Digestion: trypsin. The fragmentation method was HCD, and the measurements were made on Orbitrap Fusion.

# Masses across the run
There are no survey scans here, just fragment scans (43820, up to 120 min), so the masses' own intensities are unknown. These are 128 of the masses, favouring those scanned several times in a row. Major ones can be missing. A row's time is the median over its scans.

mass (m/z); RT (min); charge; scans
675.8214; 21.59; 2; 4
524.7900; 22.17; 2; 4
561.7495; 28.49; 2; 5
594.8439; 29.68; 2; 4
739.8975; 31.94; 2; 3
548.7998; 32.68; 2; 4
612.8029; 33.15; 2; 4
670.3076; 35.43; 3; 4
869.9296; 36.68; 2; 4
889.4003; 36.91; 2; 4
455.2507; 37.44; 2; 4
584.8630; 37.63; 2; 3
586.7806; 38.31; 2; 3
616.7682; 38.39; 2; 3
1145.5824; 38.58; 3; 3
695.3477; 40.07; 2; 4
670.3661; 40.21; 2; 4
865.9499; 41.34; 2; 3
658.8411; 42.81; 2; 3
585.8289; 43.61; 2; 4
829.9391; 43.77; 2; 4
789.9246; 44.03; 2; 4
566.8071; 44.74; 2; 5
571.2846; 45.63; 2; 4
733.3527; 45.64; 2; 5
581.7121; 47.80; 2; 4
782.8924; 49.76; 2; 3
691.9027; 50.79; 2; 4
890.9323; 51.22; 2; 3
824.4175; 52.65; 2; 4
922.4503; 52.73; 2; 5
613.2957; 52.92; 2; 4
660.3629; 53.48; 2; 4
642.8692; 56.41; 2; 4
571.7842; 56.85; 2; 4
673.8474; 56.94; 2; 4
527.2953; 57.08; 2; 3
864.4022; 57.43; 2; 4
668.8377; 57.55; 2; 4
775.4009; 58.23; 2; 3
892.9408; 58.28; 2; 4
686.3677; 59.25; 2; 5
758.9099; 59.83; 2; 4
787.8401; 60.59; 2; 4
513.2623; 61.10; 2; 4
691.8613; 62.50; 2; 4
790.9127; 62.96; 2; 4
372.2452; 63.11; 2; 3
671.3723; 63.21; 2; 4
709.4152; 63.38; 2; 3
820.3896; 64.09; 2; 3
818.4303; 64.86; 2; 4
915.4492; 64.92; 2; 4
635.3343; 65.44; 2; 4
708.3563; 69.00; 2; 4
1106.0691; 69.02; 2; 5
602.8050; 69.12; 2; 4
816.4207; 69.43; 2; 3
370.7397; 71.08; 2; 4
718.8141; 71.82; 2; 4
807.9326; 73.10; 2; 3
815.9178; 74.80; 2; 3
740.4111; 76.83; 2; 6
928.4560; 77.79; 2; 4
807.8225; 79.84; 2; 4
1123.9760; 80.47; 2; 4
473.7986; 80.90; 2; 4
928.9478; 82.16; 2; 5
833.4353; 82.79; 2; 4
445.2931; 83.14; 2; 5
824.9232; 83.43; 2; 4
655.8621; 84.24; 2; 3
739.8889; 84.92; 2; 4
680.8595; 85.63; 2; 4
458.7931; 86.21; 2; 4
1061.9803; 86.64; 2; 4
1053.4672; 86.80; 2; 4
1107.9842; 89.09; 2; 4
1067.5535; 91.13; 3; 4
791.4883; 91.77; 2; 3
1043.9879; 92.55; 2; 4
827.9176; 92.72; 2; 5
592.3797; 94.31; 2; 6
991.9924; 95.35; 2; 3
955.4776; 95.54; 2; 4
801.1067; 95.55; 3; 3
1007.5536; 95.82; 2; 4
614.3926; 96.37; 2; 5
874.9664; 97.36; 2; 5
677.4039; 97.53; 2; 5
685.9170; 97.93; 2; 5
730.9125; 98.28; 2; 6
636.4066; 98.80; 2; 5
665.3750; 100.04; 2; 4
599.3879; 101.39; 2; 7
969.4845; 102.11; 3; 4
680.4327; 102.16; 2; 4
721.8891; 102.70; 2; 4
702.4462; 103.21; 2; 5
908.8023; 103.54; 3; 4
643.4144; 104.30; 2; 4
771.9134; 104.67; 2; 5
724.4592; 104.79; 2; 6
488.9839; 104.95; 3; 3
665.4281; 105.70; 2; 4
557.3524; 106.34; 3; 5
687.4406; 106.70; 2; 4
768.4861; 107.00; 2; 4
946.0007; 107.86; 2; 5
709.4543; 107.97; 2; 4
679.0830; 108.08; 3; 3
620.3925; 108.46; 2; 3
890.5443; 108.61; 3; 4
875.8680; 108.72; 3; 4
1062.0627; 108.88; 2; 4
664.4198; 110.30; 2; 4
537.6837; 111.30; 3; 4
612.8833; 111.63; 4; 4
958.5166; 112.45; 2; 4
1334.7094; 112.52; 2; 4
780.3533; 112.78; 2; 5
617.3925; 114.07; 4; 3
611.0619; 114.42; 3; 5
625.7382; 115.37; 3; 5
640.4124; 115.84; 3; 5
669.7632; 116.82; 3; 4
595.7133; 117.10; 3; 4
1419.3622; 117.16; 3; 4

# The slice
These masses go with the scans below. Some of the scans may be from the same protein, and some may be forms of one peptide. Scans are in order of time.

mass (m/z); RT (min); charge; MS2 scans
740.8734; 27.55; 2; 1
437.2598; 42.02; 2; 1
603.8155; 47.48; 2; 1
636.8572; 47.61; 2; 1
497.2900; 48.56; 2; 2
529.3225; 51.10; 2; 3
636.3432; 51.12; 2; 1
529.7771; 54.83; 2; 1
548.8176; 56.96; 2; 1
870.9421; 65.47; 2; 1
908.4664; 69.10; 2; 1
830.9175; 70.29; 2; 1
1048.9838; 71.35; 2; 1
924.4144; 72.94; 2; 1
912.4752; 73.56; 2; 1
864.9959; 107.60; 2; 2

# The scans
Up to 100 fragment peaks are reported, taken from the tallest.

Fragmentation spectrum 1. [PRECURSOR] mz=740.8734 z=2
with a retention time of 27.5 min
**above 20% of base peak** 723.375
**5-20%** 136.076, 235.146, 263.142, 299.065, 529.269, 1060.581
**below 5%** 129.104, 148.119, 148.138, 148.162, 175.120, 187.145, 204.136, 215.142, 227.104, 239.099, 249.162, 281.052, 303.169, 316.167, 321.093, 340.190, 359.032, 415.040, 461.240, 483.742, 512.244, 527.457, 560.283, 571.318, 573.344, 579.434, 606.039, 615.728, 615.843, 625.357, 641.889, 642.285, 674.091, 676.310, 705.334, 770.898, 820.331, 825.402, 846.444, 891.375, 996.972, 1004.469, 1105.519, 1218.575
Leading candidate: VYLTLADEN(deam)GQEK (0.75)
Labelled peaks:
y1-H2O 129.10
Imm-Y 136.08
a2 235.15
b2 263.14
y4 461.24
y7 820.33
y8 891.38
y9 1004.47
y10 1105.52
y11 1218.58

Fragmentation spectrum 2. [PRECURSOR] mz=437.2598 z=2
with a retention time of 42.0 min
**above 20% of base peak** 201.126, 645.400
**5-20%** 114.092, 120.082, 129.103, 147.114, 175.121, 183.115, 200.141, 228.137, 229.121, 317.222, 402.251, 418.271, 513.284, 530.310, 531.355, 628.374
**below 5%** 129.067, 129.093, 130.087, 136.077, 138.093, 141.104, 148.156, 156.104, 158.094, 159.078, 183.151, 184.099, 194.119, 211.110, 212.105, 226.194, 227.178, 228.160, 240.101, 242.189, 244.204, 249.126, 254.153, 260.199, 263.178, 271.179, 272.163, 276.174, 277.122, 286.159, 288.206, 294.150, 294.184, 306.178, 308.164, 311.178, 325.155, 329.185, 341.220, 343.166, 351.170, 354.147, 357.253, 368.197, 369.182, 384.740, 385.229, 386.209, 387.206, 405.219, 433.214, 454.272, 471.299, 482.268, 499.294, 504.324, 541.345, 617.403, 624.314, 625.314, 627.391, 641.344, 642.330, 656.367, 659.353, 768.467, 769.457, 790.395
Leading candidate: DLNLTGLK (0.99)
Labelled peaks:
y1-H2O 129.10
y1-NH3 130.09
y1 147.11
internal-TG 159.08
internal-LN-CO 200.14
a2 201.13
b2-H2O 211.11
internal-LN 228.14
b2 229.12
internal-LTG-H2O 254.15
y2 260.20
internal-LTG 272.16
y3 317.22
b3-H2O 325.16
internal-NLT 329.19
internal-LNL 341.22
b3 343.17
internal-NLTG 386.21
y4 418.27
y5 531.36
y6-H2O 627.39
y6-NH3 628.37
y6 645.40
Another precursor seems to contribute: IKFEMEQNLR/3 at m/z 436.57, with y1 175.12, b2 242.19, y2 288.21, y3 402.25, y4 530.31, y5 659.35, y6 790.40

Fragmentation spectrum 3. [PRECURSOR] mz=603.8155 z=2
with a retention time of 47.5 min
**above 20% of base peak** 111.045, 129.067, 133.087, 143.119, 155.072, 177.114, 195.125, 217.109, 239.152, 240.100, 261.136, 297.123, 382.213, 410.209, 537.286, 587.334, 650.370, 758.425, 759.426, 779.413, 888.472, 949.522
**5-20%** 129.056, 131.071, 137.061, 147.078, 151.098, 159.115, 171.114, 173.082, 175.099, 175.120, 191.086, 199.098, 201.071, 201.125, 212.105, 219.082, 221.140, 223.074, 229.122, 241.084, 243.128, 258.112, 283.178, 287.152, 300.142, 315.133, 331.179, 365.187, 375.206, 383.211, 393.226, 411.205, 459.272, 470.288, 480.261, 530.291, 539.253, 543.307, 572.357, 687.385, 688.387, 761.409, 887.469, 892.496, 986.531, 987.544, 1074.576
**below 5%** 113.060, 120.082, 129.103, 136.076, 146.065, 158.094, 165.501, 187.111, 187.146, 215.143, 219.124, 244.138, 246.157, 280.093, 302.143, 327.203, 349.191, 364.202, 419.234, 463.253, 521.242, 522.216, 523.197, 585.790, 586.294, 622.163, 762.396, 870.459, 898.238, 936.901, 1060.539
Leading candidate: EQGIEIGSFAR (0.99)
Labelled peaks:
Imm-F 120.08
y1-NH3 158.09
y1 175.12
b2-H2O 240.10
b2-NH3 241.08
y2 246.16
b2 258.11
b3-H2O 297.12
b3 315.13
y3 393.23
b4-H2O 410.21
y4 480.26
y10-H2O²⁺ 530.29
y5 537.29
b5-H2O 539.25
y6 650.37
y7-H2O 761.41
y7-NH3 762.40
y7 779.41
y8 892.50
y9 949.52
y10-NH3 1060.54
Another precursor seems to contribute: MSVEADINGLR/2 at m/z 602.81, with b2 219.08, y4 459.27, y5 572.36, y6 687.39, y7 758.43, y8 887.47, y9 986.53

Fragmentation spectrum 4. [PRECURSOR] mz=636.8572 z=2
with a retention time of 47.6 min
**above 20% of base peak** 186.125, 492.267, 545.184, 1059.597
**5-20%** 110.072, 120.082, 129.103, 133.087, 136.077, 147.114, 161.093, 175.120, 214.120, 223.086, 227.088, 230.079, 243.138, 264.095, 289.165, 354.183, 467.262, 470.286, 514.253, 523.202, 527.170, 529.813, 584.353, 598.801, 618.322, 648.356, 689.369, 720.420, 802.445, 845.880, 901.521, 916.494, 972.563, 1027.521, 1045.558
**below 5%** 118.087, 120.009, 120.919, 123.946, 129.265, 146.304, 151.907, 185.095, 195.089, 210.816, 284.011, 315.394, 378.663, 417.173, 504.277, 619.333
Leading candidate: NVSAVLAITDNR (0.99)
Labelled peaks:
y1 175.12
a2 186.13
b2 214.12
y2 289.17
b4-H2O 354.18
b6 584.35
y5 618.32
y6 689.37
y7 802.45
y8 901.52
y9 972.56
y10 1059.60

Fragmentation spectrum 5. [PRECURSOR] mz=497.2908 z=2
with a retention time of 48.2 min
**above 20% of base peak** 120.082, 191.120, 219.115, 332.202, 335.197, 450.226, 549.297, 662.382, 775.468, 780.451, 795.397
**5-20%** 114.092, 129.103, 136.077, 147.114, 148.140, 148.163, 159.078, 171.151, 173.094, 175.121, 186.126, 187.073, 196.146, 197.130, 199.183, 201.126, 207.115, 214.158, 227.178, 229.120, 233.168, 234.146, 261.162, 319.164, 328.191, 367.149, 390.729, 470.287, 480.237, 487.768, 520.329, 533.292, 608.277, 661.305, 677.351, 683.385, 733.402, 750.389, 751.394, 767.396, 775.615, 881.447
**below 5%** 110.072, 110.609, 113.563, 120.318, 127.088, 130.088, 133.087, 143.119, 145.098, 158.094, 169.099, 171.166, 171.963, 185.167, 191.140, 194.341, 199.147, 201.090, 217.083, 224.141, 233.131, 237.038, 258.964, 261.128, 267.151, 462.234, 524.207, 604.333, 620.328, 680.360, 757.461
Leading candidate: AFLLVDTSK (0.99)
Labelled peaks:
Imm-F 120.08
y1-H2O 129.10
y1-NH3 130.09
y1 147.11
a2 191.12
internal-LL-CO 199.18
internal-DT 217.08
b2 219.12
internal-LL 227.18
internal-FL-CO 233.17
y2 234.15
internal-FL 261.16
internal-LVD 328.19
b3 332.20
y3 335.20
y4 450.23
y5 549.30
y6 662.38
y7-H2O 757.46
y7 775.47

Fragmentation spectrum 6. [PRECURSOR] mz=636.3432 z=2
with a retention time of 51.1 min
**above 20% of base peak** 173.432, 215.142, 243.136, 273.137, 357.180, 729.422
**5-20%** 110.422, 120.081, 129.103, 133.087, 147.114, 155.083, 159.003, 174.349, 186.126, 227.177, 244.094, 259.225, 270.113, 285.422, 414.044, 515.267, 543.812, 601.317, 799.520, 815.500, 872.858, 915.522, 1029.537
Leading candidate: IENWPGDTIVK (0.90)
Labelled peaks:
y1-H2O 129.10
y1 147.11
internal-PG 155.08
a2 215.14
b2 243.14
internal-EN 244.09
internal-PGD 270.11
b3 357.18
y7 729.42
y9 1029.54

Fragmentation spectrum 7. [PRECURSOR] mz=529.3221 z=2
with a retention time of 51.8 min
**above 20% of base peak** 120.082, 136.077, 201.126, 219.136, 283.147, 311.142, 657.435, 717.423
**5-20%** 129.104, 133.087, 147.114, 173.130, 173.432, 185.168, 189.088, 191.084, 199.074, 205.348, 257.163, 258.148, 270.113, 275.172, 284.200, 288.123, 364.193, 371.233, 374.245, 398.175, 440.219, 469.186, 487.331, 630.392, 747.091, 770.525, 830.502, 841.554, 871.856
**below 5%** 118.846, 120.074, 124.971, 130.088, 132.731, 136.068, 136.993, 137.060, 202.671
Leading candidate: ESALGILVQK (0.99)
Labelled peaks:
y1-H2O 129.10
y1-NH3 130.09
y1 147.11
a2 189.09
b2-H2O 199.07
y2-H2O 257.16
y2-NH3 258.15
b3-H2O 270.11
y2 275.17
internal-LGI 284.20
b3 288.12
y3 374.25
b5-H2O 440.22
y4 487.33
y6 657.44
y7 770.53
y8 841.55

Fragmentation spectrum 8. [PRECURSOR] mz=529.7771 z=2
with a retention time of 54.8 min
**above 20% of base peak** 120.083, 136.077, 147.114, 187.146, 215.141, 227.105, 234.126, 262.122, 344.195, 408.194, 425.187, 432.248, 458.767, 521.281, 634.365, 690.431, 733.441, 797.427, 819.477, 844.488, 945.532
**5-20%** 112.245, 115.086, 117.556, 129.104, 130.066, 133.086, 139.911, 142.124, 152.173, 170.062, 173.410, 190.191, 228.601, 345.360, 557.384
Leading candidate: NFYLLGM(ox)GK (0.99)
Labelled peaks:
Imm-F 120.08
y1-H2O 129.10
Imm-Y 136.08
y1 147.11
a2 234.13
b2 262.12
y4-CH4SO 344.20
y4 408.19
b3 425.19
y5 521.28
y6 634.37
y7 797.43

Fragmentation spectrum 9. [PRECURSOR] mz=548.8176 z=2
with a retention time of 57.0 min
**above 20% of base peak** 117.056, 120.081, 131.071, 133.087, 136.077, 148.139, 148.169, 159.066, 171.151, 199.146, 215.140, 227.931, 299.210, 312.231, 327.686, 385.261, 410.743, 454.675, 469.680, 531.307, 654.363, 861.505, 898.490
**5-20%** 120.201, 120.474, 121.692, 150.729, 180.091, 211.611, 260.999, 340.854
Leading candidate: VVLMPGDPLR (0.90)
Labelled peaks:
a2 171.15
b2 199.15
b3 312.23
y6²⁺ 327.69
y3 385.26
y6 654.36
y8 898.49

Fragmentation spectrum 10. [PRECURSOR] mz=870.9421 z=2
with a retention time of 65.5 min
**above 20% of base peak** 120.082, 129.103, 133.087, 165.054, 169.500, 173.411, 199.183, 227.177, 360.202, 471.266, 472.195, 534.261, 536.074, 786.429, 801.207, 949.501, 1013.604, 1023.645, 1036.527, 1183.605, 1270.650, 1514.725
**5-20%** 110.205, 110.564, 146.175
Leading candidate: ILEDSFSYANQLGQR (0.90)
Labelled peaks:
Imm-F 120.08
a2 199.18
b2 227.18
y3 360.20
y7 786.43
y8 949.50
y9 1036.53
y10 1183.61

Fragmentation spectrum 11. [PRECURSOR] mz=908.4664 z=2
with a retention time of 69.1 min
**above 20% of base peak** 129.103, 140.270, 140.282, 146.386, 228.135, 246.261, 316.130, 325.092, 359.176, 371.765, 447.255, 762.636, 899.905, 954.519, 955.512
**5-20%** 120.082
Leading candidate: VQMIFQDPANSLNPNK (0.60)
Labelled peaks:
Imm-F 120.08
y1-H2O 129.10
b2 228.14
b3 359.18
y9 954.52

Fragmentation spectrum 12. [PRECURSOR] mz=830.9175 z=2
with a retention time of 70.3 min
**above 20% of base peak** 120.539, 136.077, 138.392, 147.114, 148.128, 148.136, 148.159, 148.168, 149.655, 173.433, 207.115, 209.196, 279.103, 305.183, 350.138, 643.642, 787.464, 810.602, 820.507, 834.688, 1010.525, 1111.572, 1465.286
Leading candidate: SFDSLTAEYQTISAK (0.90)
Labelled peaks:
Imm-Y 136.08
y1 147.11
a2 207.12
y3 305.18
b3 350.14
y9 1010.53
y10 1111.57

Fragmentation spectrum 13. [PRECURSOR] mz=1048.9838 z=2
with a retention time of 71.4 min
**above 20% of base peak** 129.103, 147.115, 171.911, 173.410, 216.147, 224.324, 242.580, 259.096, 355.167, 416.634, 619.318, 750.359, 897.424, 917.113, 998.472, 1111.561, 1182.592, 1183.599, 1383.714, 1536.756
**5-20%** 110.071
Leading candidate: TSEENPEQALTFMSAEGQK (0.90)
Labelled peaks:
y1-H2O 129.10
y1 147.12
internal-EE 259.10
internal-PEQ 355.17
y6 619.32
y7 750.36
y8 897.42
y9 998.47
y10 1111.56
y11 1182.59
y11 13C 1183.60
y14 1536.76

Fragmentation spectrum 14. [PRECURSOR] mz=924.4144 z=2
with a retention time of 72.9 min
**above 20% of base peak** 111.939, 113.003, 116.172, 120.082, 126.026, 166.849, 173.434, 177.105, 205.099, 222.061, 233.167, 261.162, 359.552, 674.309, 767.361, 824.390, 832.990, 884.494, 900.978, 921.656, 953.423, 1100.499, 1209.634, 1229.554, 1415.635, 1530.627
Leading candidate: GFIDGEEFEGGSAEEFK (0.90)
Labelled peaks:
Imm-F 120.08
a2 177.11
b2 205.10
internal-FI-CO 233.17
internal-FI 261.16
y7 767.36
y8 824.39
y9 953.42
y10 1100.50
y11 1229.55
y13 1415.64
y14 1530.63

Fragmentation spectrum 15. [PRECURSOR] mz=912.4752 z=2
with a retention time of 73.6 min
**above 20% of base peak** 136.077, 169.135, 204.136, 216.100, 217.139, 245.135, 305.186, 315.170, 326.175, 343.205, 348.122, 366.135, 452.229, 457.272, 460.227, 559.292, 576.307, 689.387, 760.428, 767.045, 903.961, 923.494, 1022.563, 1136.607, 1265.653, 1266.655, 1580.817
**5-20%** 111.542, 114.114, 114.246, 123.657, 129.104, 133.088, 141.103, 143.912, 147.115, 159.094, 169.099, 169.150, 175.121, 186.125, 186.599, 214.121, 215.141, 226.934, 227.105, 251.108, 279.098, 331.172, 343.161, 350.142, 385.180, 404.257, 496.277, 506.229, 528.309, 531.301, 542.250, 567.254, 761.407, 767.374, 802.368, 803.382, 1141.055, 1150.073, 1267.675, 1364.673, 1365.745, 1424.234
Leading candidate: LMTNVENVYAIGDVTGK (0.99)
Labelled peaks:
y1-H2O 129.10
Imm-Y 136.08
y1 147.12
y2-H2O 186.13
y2 204.14
internal-NV 214.12
internal-TN 216.10
a2 217.14
b2 245.14
y3 305.19
internal-TNV 315.17
y4 404.26
b4 460.23
internal-ENVY 506.23
a5 531.30
b5 559.29
y6 576.31
y7 689.39
y8 760.43
p-NH3²⁺ 903.96
y9 923.49
y10 1022.56
y11 1136.61
y12 1265.65
y12 13C 1266.66

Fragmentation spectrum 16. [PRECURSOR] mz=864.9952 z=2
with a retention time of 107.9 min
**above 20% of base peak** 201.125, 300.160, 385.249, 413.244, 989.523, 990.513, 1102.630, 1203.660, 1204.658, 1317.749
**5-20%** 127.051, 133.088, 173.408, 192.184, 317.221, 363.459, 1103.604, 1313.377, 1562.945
Leading candidate: LADILTLTEDDLVAVK (0.90)
Labelled peaks:
b3 300.16
y3 317.22
a4 385.25
b4 413.24
y9 989.52
y11 1203.66
y11 13C 1204.66

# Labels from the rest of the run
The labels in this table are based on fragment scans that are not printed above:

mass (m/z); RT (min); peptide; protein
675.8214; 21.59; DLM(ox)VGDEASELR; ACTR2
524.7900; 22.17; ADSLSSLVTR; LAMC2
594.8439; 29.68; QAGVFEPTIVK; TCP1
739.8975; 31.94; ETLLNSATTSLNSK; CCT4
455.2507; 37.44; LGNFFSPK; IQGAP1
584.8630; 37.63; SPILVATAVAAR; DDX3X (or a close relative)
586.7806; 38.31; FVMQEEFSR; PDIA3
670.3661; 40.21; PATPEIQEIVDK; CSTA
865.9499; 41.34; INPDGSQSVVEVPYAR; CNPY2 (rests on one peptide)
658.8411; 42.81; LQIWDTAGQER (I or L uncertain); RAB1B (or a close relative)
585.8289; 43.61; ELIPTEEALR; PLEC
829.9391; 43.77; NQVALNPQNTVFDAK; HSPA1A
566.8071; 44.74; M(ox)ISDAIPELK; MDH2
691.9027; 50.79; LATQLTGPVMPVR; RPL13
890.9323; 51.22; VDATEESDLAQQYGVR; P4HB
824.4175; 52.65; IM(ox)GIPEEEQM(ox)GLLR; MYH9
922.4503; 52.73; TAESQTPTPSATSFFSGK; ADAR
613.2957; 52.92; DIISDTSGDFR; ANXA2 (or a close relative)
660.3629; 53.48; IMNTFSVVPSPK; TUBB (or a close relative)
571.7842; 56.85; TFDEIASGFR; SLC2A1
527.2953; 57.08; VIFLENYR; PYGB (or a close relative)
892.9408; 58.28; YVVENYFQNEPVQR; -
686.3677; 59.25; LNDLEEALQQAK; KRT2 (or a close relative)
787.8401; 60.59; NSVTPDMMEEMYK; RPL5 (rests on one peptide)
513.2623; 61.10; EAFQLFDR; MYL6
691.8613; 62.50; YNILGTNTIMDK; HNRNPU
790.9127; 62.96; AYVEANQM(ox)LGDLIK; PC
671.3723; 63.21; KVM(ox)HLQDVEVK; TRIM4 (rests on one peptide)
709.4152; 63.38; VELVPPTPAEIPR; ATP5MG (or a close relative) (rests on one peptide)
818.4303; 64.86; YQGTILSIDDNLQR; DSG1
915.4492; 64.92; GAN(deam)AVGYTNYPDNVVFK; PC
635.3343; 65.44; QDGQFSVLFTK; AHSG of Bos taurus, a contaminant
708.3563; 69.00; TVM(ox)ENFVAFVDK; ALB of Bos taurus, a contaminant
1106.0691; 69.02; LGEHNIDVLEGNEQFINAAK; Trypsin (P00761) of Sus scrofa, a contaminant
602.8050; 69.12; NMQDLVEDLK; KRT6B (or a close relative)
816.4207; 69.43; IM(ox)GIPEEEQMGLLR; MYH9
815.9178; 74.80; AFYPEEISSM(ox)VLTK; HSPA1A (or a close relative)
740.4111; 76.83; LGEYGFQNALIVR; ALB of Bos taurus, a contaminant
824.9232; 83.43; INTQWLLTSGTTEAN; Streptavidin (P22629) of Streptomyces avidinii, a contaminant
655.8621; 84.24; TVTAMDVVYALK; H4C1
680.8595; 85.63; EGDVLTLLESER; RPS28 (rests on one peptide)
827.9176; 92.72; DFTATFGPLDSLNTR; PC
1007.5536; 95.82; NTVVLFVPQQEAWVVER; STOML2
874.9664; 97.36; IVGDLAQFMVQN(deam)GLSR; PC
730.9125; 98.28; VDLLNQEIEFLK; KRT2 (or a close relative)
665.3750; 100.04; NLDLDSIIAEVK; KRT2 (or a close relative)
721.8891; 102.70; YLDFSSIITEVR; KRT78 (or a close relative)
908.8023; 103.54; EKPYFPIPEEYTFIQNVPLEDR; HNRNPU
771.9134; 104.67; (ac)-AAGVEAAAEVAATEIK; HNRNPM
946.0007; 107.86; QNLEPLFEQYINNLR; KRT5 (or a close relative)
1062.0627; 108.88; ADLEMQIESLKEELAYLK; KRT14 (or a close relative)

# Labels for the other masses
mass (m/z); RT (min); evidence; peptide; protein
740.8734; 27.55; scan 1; VYLTLADEN(deam)GQEK (uncertain); -
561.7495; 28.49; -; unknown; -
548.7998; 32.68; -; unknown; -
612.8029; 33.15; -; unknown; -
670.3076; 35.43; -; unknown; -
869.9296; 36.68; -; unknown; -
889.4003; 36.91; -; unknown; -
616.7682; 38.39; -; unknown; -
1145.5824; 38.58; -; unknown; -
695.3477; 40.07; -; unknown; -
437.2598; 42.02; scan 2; DLNLTGLK; -
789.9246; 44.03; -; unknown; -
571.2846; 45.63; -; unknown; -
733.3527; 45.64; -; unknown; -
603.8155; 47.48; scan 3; EQGIEIGSFAR; -
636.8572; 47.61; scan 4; NVSAVLAITDNR; -
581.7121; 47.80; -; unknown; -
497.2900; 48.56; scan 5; AFLLVDTSK; -
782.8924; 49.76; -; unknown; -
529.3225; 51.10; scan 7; ESALGILVQK; -
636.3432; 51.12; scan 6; IENWPGDTIVK; -
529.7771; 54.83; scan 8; NFYLLGM(ox)GK; -
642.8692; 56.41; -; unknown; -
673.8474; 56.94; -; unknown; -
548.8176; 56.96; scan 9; VVLMPGDPLR; -
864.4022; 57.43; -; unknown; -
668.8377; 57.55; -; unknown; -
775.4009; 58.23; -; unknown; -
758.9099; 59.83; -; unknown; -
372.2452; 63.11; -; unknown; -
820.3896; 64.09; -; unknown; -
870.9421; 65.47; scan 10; ILEDSFSYANQLGQR; -
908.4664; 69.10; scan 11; VQMIFQDPANSLNPNK (uncertain); -
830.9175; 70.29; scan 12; SFDSLTAEYQTISAK; -
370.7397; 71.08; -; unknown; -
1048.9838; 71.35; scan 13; TSEENPEQALTFMSAEGQK; -
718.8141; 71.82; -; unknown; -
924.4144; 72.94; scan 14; GFIDGEEFEGGSAEEFK; -
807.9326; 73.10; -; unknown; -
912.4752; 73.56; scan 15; LMTNVENVYAIGDVTGK; -
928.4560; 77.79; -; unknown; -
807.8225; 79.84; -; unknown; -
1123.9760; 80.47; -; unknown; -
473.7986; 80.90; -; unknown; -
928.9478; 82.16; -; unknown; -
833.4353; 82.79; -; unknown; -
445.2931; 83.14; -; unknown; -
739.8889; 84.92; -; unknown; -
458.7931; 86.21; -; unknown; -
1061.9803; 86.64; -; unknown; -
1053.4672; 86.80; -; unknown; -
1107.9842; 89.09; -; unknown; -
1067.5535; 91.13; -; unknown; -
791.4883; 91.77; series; probably an ethoxylated polymer, one of a series 44.026 Da apart in neutral mass; -
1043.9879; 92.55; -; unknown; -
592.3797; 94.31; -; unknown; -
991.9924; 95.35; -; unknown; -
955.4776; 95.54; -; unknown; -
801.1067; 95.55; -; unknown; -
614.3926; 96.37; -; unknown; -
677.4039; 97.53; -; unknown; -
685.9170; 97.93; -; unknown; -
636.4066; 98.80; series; probably an ethoxylated polymer, one of a series 44.026 Da apart in neutral mass; -
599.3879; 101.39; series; probably an ethoxylated polymer, one of a series 44.026 Da apart in neutral mass; -
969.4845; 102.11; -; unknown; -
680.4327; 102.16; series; probably an ethoxylated polymer, one of a series 44.026 Da apart in neutral mass; -
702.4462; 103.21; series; probably an ethoxylated polymer, one of a series 44.026 Da apart in neutral mass; -
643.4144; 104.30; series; probably an ethoxylated polymer, one of a series 44.026 Da apart in neutral mass; -
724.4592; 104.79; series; probably an ethoxylated polymer, one of a series 44.026 Da apart in neutral mass; -
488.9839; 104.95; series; probably an ethoxylated polymer, one of a series 44.026 Da apart in neutral mass; -
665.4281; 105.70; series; probably an ethoxylated polymer, one of a series 44.026 Da apart in neutral mass; -
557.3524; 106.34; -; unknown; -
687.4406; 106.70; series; probably an ethoxylated polymer, one of a series 44.026 Da apart in neutral mass; -
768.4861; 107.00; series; probably an ethoxylated polymer, one of a series 44.026 Da apart in neutral mass; -
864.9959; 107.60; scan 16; LADILTLTEDDLVAVK; -
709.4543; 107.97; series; probably an ethoxylated polymer, one of a series 44.026 Da apart in neutral mass; -
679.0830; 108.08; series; probably an ethoxylated polymer, one of a series 44.026 Da apart in neutral mass; -
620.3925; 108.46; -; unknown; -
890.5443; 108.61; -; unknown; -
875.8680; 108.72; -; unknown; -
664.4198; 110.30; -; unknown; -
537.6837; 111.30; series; probably an ethoxylated polymer, one of a series 44.026 Da apart in neutral mass; -
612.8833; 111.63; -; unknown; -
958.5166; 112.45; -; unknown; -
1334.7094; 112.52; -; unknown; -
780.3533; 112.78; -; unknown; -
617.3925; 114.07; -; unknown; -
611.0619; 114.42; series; probably an ethoxylated polymer, one of a series 44.026 Da apart in neutral mass; -
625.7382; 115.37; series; probably an ethoxylated polymer, one of a series 44.026 Da apart in neutral mass; -
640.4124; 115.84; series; probably an ethoxylated polymer, one of a series 44.026 Da apart in neutral mass; -
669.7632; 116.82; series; probably an ethoxylated polymer, one of a series 44.026 Da apart in neutral mass; -
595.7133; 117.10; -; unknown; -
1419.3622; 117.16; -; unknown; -